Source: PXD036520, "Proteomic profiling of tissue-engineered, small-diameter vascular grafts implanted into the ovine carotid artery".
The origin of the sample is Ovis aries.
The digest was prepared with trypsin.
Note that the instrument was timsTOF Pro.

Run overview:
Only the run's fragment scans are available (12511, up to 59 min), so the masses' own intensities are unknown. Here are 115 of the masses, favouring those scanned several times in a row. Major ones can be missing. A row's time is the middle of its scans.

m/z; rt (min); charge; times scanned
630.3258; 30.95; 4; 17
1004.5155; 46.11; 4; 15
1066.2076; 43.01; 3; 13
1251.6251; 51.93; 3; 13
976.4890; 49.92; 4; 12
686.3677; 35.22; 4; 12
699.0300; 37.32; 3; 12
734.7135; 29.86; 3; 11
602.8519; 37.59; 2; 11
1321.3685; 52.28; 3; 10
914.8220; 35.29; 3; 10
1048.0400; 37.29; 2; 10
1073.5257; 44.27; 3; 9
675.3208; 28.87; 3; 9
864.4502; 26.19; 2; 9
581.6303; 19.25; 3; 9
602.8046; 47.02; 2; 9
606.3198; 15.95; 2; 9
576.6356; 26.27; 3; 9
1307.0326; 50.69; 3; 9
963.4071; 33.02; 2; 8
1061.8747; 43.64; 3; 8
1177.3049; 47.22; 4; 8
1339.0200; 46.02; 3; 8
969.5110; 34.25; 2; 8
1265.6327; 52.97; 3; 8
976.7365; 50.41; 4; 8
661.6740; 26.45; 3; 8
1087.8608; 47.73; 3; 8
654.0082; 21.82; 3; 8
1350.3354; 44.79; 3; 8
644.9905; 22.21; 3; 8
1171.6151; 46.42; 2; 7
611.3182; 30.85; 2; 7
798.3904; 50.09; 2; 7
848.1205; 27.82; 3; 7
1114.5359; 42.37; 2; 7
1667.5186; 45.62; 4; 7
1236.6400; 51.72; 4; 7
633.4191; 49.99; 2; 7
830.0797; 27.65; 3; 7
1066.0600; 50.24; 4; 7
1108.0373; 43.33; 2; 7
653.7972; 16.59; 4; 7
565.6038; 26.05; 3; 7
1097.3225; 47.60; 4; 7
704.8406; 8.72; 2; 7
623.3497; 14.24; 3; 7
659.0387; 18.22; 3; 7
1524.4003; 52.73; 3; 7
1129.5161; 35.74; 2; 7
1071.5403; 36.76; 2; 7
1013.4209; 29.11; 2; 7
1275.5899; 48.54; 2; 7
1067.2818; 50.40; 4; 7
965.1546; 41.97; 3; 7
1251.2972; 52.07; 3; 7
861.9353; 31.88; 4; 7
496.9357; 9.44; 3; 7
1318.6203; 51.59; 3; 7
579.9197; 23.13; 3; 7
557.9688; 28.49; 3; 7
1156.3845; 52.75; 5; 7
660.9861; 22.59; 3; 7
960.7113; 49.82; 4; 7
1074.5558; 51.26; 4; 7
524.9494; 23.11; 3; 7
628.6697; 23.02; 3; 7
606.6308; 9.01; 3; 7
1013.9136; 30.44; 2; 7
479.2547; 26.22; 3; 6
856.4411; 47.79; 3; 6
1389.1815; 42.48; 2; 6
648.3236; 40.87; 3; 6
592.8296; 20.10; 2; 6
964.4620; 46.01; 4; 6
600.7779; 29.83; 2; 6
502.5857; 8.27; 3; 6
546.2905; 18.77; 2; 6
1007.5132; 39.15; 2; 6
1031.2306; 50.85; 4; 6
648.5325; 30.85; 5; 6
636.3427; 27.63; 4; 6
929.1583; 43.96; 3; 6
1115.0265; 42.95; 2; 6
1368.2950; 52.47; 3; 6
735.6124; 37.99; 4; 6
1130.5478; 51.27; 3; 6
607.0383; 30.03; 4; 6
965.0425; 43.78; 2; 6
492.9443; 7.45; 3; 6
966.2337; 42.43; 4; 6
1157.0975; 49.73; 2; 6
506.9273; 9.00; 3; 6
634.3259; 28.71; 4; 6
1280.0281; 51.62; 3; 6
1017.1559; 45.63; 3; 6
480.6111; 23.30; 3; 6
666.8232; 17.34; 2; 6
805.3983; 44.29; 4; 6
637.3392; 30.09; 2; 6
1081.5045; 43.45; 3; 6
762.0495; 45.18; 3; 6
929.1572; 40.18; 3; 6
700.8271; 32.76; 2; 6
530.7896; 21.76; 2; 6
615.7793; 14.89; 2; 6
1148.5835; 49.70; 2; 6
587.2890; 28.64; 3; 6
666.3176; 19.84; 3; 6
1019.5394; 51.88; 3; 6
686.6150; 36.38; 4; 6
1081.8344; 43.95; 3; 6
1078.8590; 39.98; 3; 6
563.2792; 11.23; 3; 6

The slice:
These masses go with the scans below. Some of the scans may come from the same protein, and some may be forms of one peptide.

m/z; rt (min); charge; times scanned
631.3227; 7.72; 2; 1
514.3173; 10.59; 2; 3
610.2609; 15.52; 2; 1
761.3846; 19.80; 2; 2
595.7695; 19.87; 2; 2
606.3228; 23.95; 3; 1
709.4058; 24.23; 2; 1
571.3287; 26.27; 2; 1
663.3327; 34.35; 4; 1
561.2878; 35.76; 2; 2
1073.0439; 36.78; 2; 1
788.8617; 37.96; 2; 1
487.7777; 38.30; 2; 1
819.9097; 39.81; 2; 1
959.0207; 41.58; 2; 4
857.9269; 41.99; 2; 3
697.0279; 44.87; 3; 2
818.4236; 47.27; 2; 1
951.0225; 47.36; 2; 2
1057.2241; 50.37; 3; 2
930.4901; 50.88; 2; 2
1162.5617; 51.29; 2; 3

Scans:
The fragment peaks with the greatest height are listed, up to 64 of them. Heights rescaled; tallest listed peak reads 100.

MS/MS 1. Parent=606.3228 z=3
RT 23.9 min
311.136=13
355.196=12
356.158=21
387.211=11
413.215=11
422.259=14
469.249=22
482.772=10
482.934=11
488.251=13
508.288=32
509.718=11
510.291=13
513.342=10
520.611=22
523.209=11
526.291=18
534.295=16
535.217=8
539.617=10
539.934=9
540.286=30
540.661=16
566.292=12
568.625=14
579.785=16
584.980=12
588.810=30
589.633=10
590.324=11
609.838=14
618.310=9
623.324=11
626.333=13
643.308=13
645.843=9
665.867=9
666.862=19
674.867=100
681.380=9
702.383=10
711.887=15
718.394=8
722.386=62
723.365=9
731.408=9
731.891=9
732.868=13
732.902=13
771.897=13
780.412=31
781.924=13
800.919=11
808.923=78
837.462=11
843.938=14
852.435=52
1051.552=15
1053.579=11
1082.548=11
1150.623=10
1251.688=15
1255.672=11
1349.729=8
Interpreted peaks: 674.867: y12(2+) | 808.923: y15(2+) | 722.386: y6 | 852.435: y16(2+) | 508.288: y4 | 780.412: y14(2+) | 520.611: y14(3+) | 469.249: b5 | 356.158: internal SGPN | 1051.552: y9 | 1251.688: y11 | 843.938: y16-17(2+) | 568.625: y16(3+) | 626.333: y11(2+) | 771.897: y14-17(2+) | 355.196: b4 | 566.292: b6 | 590.324: y5-17 | 539.617: y15(3+) | 1150.623: y10 | 482.772: y8(2+) | 723.365: y13-17(2+) | 665.867: y12-18(2+) | 731.891: y13(2+)
Candidate sequences:
1. LSGPNPTVSNKDVSVFR, almost certain
From: Thy-1 cell surface antigen (THY1, A0AC11BV37)

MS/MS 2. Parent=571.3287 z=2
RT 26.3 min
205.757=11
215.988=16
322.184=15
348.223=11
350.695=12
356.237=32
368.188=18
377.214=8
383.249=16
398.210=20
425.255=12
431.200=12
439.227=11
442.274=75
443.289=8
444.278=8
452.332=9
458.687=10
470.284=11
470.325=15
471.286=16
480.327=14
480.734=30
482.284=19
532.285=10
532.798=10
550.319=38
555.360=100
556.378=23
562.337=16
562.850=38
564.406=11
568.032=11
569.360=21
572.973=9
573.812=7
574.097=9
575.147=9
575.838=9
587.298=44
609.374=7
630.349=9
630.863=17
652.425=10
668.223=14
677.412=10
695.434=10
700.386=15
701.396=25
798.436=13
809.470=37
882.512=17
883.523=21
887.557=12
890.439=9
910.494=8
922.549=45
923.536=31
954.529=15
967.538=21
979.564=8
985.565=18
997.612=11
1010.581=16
Interpreted peaks: 555.360: y5 | 442.274: y4 | 922.549: y8-17 | 587.298: b5 | 809.470: y7-17 | 356.237: y6(2+) | 967.538: b9 | 700.386: b6 | 480.327: internal RIPL | 425.255: y4-17 | 350.695: b6(2+) | 431.200: b4 | 470.284: y8(2+)
Candidate sequences:
1. AMLDRIPLGR, more likely than not
From: Dicarbonyl and L-xylulose reductase (DCXR, A0AC11CN92), if the peptide is right

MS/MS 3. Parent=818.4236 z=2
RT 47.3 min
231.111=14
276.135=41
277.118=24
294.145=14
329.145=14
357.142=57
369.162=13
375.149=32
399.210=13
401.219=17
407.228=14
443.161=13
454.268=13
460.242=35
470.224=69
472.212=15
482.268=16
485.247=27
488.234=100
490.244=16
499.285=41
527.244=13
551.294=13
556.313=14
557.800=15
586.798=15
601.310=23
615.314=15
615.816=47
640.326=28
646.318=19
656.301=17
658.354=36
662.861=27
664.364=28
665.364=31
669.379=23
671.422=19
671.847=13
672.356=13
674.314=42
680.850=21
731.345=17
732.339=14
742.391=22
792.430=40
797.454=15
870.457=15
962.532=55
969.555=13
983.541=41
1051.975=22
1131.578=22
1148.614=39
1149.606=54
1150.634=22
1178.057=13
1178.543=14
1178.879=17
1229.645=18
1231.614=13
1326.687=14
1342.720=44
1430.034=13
Interpreted peaks: 488.234: b5 | 470.224: b5-18 | 357.142: b4-18 | 962.532: y8 | 1342.720: b12 | 674.314: b6 | 276.135: y2-18 | 499.285: internal IQKE | 792.430: y6 | 1148.614: y9 | 460.242: a5 | 375.149: b4 | 664.364: y5 | 485.247: internal WGIQ | 277.118: y2-17 | 1131.578: y9-17 | 646.318: a6 | 401.219: internal TLW | 656.301: b6-18 | 731.345: b7 | 615.314: b11(2+) | 294.145: y2 | 407.228: y3 | 671.847: b12(2+)
Candidate sequences:
1. SADTLWGIQKELQF, almost certain
From: Lactate dehydrogenase A (LDHA, A0AC11ENG0)

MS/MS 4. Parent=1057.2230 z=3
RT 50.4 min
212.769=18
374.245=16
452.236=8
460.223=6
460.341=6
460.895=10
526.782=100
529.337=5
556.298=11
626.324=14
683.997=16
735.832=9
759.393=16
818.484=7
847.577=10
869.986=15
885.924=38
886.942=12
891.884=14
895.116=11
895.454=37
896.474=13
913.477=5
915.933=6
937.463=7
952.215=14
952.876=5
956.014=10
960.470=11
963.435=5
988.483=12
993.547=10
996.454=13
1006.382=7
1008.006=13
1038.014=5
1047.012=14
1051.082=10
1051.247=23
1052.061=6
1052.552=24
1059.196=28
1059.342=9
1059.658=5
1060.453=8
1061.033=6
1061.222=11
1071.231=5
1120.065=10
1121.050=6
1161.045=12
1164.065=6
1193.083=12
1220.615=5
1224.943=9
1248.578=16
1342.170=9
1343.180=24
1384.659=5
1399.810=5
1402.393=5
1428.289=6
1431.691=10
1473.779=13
Interpreted peaks: 526.782: y8(2+) | 885.924: y14(2+) | 1052.552: y8 | 374.245: internal LLF | 869.986: b15(2+) | 1120.065: y18(2+) | 993.547: b17-17(2+) | 1431.691: y11 | 1342.170: y22(2+) | 1399.810: b12
Candidate sequences:
1. LLLFPFLSPQKDPEIYTDPEVFKYNR, about even
From: Prostaglandin I2 synthase (PTGIS, A0AC11CZU5), if the peptide is right

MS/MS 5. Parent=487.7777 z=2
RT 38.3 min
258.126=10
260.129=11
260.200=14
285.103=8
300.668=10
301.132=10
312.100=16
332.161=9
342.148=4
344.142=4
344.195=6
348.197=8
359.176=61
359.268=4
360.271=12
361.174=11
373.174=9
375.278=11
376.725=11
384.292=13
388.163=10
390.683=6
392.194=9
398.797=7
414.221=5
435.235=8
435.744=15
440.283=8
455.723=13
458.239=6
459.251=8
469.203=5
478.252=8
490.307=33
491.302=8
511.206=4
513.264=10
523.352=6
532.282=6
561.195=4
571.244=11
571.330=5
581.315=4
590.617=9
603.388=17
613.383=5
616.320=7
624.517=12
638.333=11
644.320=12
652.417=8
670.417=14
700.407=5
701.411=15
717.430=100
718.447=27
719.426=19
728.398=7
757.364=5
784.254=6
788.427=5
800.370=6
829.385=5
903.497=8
Interpreted peaks: 717.430: y6 | 359.176: internal NIM | 490.307: y4 | 603.388: y5 | 260.200: y2 | 258.126: b2 | 903.497: y7 | 700.407: y6-17 | 359.268: y3
Candidate sequences:
1. AWNIMVLK, almost certain
From: Glycogen phosphorylase, liver form (PYGL, Q5MIB5)

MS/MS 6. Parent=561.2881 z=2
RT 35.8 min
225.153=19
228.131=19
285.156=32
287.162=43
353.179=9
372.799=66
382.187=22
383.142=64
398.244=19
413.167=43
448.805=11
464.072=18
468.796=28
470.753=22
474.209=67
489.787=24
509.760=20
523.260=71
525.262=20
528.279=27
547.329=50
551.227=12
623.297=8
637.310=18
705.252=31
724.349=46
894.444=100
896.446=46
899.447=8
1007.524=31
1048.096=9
Interpreted peaks: 894.444: y8 | 523.260: y4 | 724.349: y6 | 285.156: b3 | 1007.524: y9 | 228.131: b2 | 398.244: b4 | 637.310: y5
Candidate sequences:
1. (+43.01)-ALGLSNFNSR, more likely than not
From: Aldo-keto reductase family 1 member A1 (JEQ12_000271, A0A836ANV4), if the peptide is right

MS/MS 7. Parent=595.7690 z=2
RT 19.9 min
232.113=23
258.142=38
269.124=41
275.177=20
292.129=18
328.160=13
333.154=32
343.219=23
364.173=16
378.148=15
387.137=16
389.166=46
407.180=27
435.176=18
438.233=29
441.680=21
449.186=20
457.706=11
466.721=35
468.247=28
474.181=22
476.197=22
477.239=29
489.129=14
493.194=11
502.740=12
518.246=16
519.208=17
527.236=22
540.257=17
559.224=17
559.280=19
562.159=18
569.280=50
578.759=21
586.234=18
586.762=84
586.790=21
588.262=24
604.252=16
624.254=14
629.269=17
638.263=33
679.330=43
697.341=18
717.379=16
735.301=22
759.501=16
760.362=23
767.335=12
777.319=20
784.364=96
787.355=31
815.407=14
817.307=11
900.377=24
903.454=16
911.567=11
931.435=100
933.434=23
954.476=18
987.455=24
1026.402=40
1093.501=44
Interpreted peaks: 931.435: y7 | 784.364: y6 | 586.762: precursor-18(2+) | 569.280: y4 | 389.166: b3-18 | 1026.402: b8-18 | 258.142: y2-17 | 438.233: y3 | 407.180: b3 | 232.113: a2 | 476.197: b4-18 | 735.301: b6-18 | 697.341: y5 | 604.252: b5-18 | 767.335: y6-17 | 457.706: y7-17(2+)
Candidate sequences:
1. QMFSQMYQK, almost certain
From: Annexin A7 (ANXA7, A0AC11CAN2)

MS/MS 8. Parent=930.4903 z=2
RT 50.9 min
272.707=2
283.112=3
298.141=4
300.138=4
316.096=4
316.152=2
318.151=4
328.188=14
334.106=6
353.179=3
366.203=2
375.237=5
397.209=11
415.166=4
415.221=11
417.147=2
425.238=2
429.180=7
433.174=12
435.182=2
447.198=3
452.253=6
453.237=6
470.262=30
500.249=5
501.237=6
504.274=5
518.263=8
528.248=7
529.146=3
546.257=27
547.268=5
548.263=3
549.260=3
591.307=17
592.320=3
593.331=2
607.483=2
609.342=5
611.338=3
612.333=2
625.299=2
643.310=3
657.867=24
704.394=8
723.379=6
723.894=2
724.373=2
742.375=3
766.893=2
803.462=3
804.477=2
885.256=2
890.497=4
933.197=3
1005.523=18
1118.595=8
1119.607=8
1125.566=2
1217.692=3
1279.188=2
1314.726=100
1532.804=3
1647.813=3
Interpreted peaks: 1314.726: y12 | 546.257: b5 | 657.867: y12(2+) | 1005.523: y9 | 591.307: y5 | 328.188: b3 | 415.221: b4 | 397.209: b4-18 | 518.263: a5 | 1119.607: y10 iso1 | 1118.595: y10 | 704.394: y6 | 528.248: b5-18 | 334.106: internal DSM | 723.379: y13(2+) | 609.342: y11(2+) | 375.237: y3 | 504.274: y4 | 890.497: y8 | 316.096: internal DSM-18 | 298.141: internal LDS-18 | 1647.813: y15 | 742.375: b7 | 643.310: b6 | 611.338: internal PVLDSV | 803.462: y7 | 1217.692: y11 | 1532.804: y14 | 316.152: internal LDS | 724.373: b7-18 | 766.893: y14(2+) | 425.238: internal PVLD | 625.299: b6-18
Candidate sequences:
1. VLDSMPVLDSVLSESLR, almost certain
From: Prostaglandin I2 synthase (PTGIS, A0AC11CZU5)

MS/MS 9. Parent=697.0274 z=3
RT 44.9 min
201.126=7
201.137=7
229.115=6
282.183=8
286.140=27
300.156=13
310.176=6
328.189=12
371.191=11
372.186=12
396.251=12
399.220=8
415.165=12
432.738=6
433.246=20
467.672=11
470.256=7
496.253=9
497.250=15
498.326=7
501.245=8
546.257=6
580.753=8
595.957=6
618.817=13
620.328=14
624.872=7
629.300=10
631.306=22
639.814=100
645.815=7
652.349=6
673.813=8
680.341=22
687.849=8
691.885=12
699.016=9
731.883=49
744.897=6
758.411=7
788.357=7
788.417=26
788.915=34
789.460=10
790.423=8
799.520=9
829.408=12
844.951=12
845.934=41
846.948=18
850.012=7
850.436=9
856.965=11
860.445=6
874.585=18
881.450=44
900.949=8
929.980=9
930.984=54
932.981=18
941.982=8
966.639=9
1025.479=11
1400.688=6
Interpreted peaks: 639.814: y11(2+) | 930.984: y17(2+) | 731.883: y13(2+) | 881.450: y16(2+) | 845.934: y15(2+) | 788.915: y14(2+) iso1 | 286.140: internal VAD | 788.417: y14(2+) | 631.306: y11-17(2+) | 300.156: internal ADL | 415.165: internal PMAD | 328.189: b3 | 371.191: internal ADLA | 282.183: internal ALP | 399.220: b4 | 687.849: y12-17(2+) | 790.423: y6-17 | 201.126: a2 | 229.115: b2 | 310.176: b3-18 | 432.738: y7(2+)
Candidate sequences:
1. EVVADLALPMADGREFSLR, highly likely
From: Prostaglandin I2 synthase (PTGIS, A0AC11CZU5)

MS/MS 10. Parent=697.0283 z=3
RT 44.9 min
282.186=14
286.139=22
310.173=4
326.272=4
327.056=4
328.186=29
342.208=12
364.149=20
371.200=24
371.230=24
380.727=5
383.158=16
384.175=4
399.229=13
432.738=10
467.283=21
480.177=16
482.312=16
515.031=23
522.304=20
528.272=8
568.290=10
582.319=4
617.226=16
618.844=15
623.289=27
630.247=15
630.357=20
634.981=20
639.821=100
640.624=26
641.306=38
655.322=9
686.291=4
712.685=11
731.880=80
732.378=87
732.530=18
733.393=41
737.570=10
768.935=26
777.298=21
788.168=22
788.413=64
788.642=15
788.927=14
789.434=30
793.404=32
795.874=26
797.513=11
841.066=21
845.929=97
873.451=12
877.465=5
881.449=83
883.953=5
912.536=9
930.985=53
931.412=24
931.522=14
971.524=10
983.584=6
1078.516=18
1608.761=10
Same precursor as scan 9 and at about the same time. The peaks in common include scan 9's b4, y7(2+), y11(2+), y13(2+), y14(2+), y15(2+), y16(2+) and y17(2+).
Interpreted peaks: 639.821: y11(2+) | 845.929: y15(2+) | 732.378: y13(2+) iso1 | 881.449: y16(2+) | 731.880: y13(2+) | 788.413: y14(2+) | 930.985: y17(2+) | 789.434: y6-18 | 328.186: b3 | 371.230: a4 | 286.139: internal VAD | 364.149: internal EFS | 522.304: y4 | 399.229: b4 | 432.738: y7(2+) | 971.524: y18-18(2+) | 310.173: b3-18
Candidate sequences:
1. EVVADLALPMADGREFSLR, highly likely
From: Prostaglandin I2 synthase (PTGIS, A0AC11CZU5)

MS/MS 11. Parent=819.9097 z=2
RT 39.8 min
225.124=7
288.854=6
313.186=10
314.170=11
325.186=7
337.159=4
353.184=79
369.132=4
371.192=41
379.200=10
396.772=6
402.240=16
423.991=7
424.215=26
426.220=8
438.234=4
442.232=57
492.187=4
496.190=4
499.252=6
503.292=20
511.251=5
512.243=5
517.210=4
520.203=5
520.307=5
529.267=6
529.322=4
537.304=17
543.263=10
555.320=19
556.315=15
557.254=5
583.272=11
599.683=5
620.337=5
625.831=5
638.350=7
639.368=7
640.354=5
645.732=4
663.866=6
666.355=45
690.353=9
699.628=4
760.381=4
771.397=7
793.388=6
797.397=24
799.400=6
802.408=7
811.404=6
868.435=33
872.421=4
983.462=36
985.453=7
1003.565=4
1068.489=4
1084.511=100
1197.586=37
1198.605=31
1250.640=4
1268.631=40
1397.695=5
Interpreted peaks: 1084.511: y9 | 353.184: b3-18 | 442.232: b4 | 666.355: y5 | 371.192: b3 | 1268.631: y11 | 1197.586: y10 | 983.462: y8 | 868.435: y7 | 424.215: b4-18 | 797.397: y6 | 503.292: y4 | 555.320: b5 | 537.304: b5-18 | 402.240: y3 | 313.186: internal LQA | 225.124: b2-18 | 638.350: b6-18 | 771.397: b7 | 811.404: precursor-17(2+) | 1250.640: y11-18
Candidate sequences:
1. ELQALTDAMYTNLR, almost certain
From: Prostaglandin I2 synthase (PTGIS, A0AC11CZU5)

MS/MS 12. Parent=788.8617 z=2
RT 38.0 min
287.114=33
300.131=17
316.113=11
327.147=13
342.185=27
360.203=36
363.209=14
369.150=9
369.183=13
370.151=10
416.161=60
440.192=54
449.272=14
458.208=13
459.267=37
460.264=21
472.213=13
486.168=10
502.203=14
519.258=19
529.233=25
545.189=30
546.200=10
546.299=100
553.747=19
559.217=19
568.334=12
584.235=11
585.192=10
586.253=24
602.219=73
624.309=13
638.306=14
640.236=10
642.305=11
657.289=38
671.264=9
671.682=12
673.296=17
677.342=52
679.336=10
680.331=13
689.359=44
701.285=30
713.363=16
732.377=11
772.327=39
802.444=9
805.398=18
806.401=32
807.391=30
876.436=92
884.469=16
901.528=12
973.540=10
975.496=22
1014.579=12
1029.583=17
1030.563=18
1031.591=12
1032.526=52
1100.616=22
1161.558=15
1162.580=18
Interpreted peaks: no ion series assigned
Candidate sequences: no peptide assigned

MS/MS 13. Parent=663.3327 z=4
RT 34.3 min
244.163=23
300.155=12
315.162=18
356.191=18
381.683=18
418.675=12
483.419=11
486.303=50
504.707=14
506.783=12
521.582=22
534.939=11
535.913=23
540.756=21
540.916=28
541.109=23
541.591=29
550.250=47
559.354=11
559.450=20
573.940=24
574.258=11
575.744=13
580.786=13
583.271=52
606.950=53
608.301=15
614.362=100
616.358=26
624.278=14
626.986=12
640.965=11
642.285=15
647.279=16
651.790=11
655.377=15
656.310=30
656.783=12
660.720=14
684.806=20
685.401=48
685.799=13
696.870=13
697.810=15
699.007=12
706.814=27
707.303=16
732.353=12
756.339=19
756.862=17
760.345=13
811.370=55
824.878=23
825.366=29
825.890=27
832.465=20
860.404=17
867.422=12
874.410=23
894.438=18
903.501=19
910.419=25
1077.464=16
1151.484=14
Interpreted peaks: 614.362: y6 | 606.950: b16(3+) | 583.271: b15(3+) | 486.303: y4 | 685.401: y7 | 550.250: b14(3+) | 706.814: b12(2+) | 874.410: b15(2+) | 824.878: b14(2+) | 832.465: y8 | 756.339: b13(2+) | 903.501: y9 | 1077.464: b9 | 647.279: b11-18(2+) | 697.810: b12-18(2+) | 760.345: b6 | 732.353: a6
Candidate sequences:
1. C(+39.99)TYRPVMEGPHTVHVAFAGAPITR, less likely
From: Filamin C (FLNC, A0AC11B365), if the peptide is right

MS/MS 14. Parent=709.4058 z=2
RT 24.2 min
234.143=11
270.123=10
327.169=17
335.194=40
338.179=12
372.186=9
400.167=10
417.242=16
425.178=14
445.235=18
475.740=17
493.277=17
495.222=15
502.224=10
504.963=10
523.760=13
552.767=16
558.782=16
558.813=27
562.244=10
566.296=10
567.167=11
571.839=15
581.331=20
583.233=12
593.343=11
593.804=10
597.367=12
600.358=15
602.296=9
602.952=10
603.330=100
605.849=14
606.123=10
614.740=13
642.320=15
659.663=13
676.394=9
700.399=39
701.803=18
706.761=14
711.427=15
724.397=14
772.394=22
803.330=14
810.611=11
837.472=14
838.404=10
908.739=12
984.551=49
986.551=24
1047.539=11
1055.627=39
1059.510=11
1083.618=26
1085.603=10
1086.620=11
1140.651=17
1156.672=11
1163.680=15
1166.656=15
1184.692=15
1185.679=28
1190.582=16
Interpreted peaks: 603.330: y10(2+) | 984.551: b8 | 335.194: y3 | 1055.627: a9 | 700.399: precursor-18(2+) | 1083.618: b9 | 772.394: internal PREELF | 581.331: y5 | 417.242: y4-17 | 1166.656: b10-18 | 724.397: b6 | 837.472: b7 | 234.143: y2 | 676.394: y6-18
Candidate sequences:
1. LVPREELFVTSK, almost certain
From: Aldo-keto reductase family 1 member A1 (JEQ12_000271, A0A836ANV4)

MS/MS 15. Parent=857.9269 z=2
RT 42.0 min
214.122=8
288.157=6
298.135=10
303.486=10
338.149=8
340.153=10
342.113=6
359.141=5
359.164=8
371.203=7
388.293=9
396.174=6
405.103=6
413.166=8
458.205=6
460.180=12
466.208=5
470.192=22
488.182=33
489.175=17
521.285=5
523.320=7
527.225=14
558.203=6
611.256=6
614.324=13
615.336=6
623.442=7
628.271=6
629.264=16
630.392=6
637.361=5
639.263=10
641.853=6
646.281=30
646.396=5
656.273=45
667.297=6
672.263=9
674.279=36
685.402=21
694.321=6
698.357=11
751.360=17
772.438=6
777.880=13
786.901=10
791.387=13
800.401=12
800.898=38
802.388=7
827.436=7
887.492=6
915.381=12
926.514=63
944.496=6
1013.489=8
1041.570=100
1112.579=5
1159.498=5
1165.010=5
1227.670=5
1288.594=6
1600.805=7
Interpreted peaks: 1041.570: y10 | 926.514: y9-18 | 656.273: b6-18 | 674.279: b6 | 488.182: b4 | 646.281: a6 | 685.402: internal PFKVNV | 791.387: b15-18(2+) | 915.381: b9 | 460.180: a4 | 800.401: b15(2+) | 887.492: y8 | 359.141: b3 | 521.285: y10(2+) | 1159.498: b11 | 1227.670: y12
Candidate sequences:
1. WGDESVPGSPFKVNVP, highly likely
From: Filamin C (FLNC, A0AC11B365)

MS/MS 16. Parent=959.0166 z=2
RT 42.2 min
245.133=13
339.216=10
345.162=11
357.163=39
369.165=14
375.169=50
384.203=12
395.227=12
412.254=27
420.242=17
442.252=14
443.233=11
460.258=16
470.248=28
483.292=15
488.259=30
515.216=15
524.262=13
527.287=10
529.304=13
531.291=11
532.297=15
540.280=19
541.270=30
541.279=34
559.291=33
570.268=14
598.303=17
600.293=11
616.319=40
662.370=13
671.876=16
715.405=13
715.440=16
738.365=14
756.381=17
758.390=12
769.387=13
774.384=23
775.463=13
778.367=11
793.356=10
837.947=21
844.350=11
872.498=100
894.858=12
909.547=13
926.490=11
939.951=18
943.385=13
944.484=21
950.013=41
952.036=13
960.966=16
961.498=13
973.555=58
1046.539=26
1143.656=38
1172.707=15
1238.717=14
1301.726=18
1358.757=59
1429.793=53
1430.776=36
Interpreted peaks: 872.498: y7 | 1358.757: y13 | 973.555: y8 | 1429.793: y14 | 375.169: b4 | 950.013: precursor-18(2+) | 616.319: b7 | 357.163: b4-18 | 1143.656: y10 | 541.279: b6-18 | 559.291: b6 | 488.259: b5 | 470.248: b5-18 | 774.384: b9 | 944.484: b11 | 1301.726: y12 | 598.303: b7-18 | 756.381: b9-18 | 460.258: a5 | 245.133: internal MI | 775.463: y6 | 715.405: y14(2+) | 926.490: b11-18
Candidate sequences:
1. SVGMIAGGTGITPM(+15.99)LQVIR, highly likely
From: Cytochrome b5 reductase 3 (CYB5R3, A0AC11APN0)

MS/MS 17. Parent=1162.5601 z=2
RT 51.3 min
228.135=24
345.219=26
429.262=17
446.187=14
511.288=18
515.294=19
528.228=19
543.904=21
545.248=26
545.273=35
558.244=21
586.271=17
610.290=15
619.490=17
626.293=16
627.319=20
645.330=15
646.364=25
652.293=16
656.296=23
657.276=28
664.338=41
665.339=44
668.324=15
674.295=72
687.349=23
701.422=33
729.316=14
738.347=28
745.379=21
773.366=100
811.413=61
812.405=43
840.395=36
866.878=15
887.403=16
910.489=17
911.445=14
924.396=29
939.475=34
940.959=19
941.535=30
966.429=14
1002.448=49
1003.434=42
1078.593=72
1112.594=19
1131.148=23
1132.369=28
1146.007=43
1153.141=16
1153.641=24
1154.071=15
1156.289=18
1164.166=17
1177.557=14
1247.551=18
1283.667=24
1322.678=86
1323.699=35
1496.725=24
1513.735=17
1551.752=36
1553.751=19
Interpreted peaks: 773.366: b7 | 1322.678: y12 | 674.295: b6 | 811.413: y7 | 1002.448: b10 | 664.338: y6 | 1551.752: y15 | 657.276: b6-17 | 345.219: y3 | 656.296: b6-18 | 528.228: b5-18 | 910.489: y8 | 1513.735: b15 | 887.403: b9 | 1154.071: precursor-17(2+) | 446.187: internal ESTQ
Candidate sequences:
1. VEESTQVGGDPFPAVFGDFLGR, highly likely
From: Filamin C (FLNC, A0AC11B365)

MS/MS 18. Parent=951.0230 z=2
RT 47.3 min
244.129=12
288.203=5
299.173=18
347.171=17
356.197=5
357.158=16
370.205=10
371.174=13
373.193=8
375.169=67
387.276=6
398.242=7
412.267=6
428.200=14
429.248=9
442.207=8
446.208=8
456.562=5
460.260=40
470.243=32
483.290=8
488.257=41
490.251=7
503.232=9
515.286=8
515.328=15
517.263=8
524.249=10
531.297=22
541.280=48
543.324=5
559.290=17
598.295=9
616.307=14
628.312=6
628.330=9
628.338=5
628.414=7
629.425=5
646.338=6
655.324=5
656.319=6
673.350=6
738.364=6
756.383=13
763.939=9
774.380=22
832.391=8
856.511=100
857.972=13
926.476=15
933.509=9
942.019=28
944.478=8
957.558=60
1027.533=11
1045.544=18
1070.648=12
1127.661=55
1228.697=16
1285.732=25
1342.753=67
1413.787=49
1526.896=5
Relative to scan 16, this peptide measures about 15.99 Da lighter. Shared peaks include that scan's b4, b5, b6, b7, b9 and b11. Shifted by that mass: that scan's y7 to 856.511, y8 to 957.558, y10 to 1127.661, y12 to 1285.732, y13 to 1342.753.
Interpreted peaks: 856.511: y7 | 375.169: b4 | 1342.753: y13 | 957.558: y8 | 1127.661: y10 | 1413.787: y14 | 541.280: b6-18 | 488.257: b5 | 460.260: a5 | 470.243: b5-18 | 942.019: precursor-18(2+) | 1285.732: y12 | 774.380: b9 | 531.297: a6 | 299.173: internal IAGG | 1045.544: b12 | 559.290: b6 | 1228.697: y11 | 357.158: b4-18 | 515.328: y4 | 926.476: b11-18 | 616.307: b7 | 857.972: y17(2+) | 756.383: b9-18 | 244.129: b3 | 1070.648: y9 | 1027.533: b12-18 | 763.939: y15(2+) | 598.295: b7-18 | 373.193: internal MLQ | 944.478: b11 | 628.414: y5 | 387.276: y3 | 288.203: y2 | 655.324: b8-18
Candidate sequences:
1. SVGMIAGGTGITPMLQVIR, almost certain
From: Cytochrome b5 reductase 3 (CYB5R3, A0AC11APN0)

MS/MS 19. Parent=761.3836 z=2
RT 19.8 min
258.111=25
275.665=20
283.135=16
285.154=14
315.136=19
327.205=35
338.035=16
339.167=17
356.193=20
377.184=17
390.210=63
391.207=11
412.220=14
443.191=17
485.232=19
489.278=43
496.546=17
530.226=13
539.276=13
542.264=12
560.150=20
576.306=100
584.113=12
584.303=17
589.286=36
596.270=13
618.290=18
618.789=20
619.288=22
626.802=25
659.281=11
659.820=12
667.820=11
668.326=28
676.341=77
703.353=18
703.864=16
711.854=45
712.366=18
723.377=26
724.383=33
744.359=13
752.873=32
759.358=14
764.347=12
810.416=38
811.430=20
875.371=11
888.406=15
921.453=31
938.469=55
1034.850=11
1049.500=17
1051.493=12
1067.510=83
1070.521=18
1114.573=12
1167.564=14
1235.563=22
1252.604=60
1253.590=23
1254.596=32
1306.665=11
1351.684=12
Interpreted peaks: 576.306: y5 | 1067.510: y9 | 676.341: y12(2+) | 390.210: y3 | 1252.604: y11 | 938.469: y8 | 711.854: y13(2+) | 489.278: y4 | 810.416: y7 | 589.286: y10-18(2+) | 327.205: b4 | 752.873: precursor-17(2+) | 921.453: y8-17 | 723.377: y6 | 258.111: internal QE | 626.802: y11(2+) | 619.288: y11-17(2+) iso2 | 1235.563: y11-17 | 356.193: internal AVGQ | 618.789: y11-17(2+) iso1 | 712.366: b7 | 618.290: y11-17(2+) | 703.353: y13-17(2+) | 584.303: b6 | 443.191: internal GQEQ | 1049.500: y9-18 | 1351.684: y12 | 1114.573: b11-18 | 667.820: y12-17(2+)
Candidate sequences:
1. VAVGQEQSFSVNTR, almost certain
From: Filamin C (FLNC, A0AC11B365)

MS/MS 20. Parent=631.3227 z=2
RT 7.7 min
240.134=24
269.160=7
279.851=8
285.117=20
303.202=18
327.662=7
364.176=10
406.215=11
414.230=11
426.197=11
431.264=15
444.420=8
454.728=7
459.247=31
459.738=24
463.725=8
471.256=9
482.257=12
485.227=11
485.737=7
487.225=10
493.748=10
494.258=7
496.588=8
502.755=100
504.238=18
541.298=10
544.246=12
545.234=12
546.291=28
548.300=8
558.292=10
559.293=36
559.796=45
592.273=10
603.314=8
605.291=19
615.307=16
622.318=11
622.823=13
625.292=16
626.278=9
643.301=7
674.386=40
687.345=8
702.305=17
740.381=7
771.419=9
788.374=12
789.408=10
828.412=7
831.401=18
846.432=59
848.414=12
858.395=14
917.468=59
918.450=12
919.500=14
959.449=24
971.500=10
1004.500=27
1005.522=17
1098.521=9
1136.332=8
Interpreted peaks: 502.755: y10(2+) | 917.468: y9 | 846.432: y8 | 559.796: y11(2+) iso1 | 674.386: y6 | 559.293: y11(2+) | 459.247: y9(2+) | 546.291: y5 | 1004.500: y10 | 240.134: b3-18 | 959.449: b10 | 831.401: b9 | 303.202: y3 | 431.264: y4 | 622.823: precursor-18(2+) iso1 | 414.230: y4-17 | 622.318: precursor-18(2+) | 789.408: y7 | 493.748: y10-18(2+) | 471.256: internal KDQV | 1098.521: b12-17 | 828.412: y8-18
Candidate sequences:
1. GSLSAGDKDQVGK, almost certain
From: Prostaglandin I2 synthase (PTGIS, A0AC11CZU5)

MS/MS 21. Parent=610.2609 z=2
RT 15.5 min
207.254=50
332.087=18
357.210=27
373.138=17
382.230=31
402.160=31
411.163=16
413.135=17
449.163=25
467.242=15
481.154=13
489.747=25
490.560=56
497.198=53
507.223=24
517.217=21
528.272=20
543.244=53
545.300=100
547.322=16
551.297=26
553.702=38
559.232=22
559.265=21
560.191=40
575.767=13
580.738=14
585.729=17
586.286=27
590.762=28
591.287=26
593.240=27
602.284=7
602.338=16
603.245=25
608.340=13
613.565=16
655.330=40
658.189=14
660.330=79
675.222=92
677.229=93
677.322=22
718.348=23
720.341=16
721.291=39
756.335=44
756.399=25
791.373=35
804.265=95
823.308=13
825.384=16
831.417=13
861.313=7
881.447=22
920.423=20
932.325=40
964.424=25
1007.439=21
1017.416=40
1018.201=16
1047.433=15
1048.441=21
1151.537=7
Interpreted peaks: 545.300: y4 | 804.265: b6 | 675.222: b5 | 660.330: y5 | 560.191: b4 | 932.325: b7 | 791.373: y6 | 528.272: y4-17 | 920.423: y7 | 373.138: internal DEQ | 658.189: b5-17
Candidate sequences:
1. C(+39.99)REMDEQIR, more likely than not
From: Nucleoporin 210 like (NUP210L, A0AC11ASQ4), if the peptide is right

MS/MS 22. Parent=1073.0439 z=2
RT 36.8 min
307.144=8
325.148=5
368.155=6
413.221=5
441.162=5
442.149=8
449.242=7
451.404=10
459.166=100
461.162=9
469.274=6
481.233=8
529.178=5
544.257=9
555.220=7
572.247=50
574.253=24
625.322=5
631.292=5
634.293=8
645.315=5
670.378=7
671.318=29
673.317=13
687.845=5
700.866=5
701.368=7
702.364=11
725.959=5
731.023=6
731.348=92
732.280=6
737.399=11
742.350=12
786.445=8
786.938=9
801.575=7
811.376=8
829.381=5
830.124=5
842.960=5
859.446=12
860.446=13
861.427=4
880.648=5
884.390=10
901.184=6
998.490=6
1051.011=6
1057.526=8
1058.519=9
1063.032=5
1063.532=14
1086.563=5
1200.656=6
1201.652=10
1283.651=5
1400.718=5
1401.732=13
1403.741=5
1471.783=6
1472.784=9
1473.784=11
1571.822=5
Interpreted peaks: 731.348: y6 | 860.446: y7 iso1 | 859.446: y7 | 1473.784: y13 iso2 | 1472.784: y13 iso1 | 634.293: y5 | 701.368: y12(2+) iso1 | 1471.783: y13 | 700.866: y12(2+) | 1086.563: y9 | 1400.718: y12
Candidate sequences:
1. (+42.01)-MAC(+57.02)GLVASNLNLKPGEC(+57.02)LR, highly likely
From: Galectin-1 (LGALS1, P81184)

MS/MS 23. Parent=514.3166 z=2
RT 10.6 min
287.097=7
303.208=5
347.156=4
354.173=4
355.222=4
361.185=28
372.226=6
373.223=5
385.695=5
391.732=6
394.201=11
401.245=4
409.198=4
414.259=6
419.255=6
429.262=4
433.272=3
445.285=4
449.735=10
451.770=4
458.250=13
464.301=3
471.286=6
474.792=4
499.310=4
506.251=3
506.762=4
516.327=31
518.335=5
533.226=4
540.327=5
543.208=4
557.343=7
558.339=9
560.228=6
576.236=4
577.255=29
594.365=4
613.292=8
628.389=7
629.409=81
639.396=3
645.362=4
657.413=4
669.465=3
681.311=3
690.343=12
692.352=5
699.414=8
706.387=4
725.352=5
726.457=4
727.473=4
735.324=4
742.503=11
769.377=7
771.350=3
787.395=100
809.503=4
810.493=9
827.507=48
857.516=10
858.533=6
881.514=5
Interpreted peaks: 827.507: y7 | 810.493: y7-17 | 557.343: b5 | 414.259: y7(2+) | 372.226: y3 | 471.286: y4 | 881.514: b8 | 809.503: y7-18 | 355.222: y6-17(2+) | 401.245: b4 | 726.457: y6
Candidate sequences:
1. TVTVRVPQK, almost certain
From: Aldehyde dehydrogenase 2 family member (ALDH2, A0AC11D0X2)

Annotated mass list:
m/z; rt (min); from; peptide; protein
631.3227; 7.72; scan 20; GSLSAGDKDQVGK; PTGIS
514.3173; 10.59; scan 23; TVTVRVPQK; ALDH2
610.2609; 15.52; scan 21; C(+39.99)REMDEQIR (uncertain); NUP210L, if the peptide is right
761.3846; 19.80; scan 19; VAVGQEQSFSVNTR; FLNC
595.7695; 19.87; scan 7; QMFSQMYQK; ANXA7
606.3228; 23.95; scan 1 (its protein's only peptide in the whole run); LSGPNPTVSNKDVSVFR; THY1 (rests on one peptide)
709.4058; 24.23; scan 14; LVPREELFVTSK; Aldo-keto reductase family 1 member A1 (A0A836ANV4)
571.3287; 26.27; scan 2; AMLDRIPLGR (uncertain); DCXR, if the peptide is right
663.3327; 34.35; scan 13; C(+39.99)TYRPVMEGPHTVHVAFAGAPITR (only a guess); FLNC, if the peptide is right
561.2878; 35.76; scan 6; (+43.01)-ALGLSNFNSR (uncertain); Aldo-keto reductase family 1 member A1 (A0A836ANV4), if the peptide is right
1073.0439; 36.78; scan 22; (+42.01)-MAC(+57.02)GLVASNLNLKPGEC(+57.02)LR; LGALS1
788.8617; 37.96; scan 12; unlabelled; -
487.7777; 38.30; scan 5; AWNIMVLK; PYGL
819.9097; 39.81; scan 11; ELQALTDAMYTNLR; PTGIS
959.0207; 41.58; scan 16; SVGMIAGGTGITPM(+15.99)LQVIR; CYB5R3
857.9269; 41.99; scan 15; WGDESVPGSPFKVNVP; FLNC
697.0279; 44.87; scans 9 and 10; EVVADLALPMADGREFSLR; PTGIS
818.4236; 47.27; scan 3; SADTLWGIQKELQF; LDHA
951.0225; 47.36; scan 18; SVGMIAGGTGITPMLQVIR; CYB5R3
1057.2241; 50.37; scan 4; LLLFPFLSPQKDPEIYTDPEVFKYNR (uncertain); PTGIS, if the peptide is right
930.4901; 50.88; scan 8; VLDSMPVLDSVLSESLR; PTGIS
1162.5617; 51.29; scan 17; VEESTQVGGDPFPAVFGDFLGR; FLNC

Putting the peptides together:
- Scans 8, 9, 10, 11 and 20: 4 peptides of Prostaglandin I2 synthase (PTGIS, A0AC11CZU5). These scans cover residues 184-197, 272-284, 386-402 and 412-430 of its 552 residues. Scan 4 may belong here too.
- Scans 15, 17 and 19: 3 peptides of Filamin C (FLNC, A0AC11B365). These scans cover residues 979-992, 2202-2223 and 2705-2720 of its 2720 residues. Scan 13 may belong here too.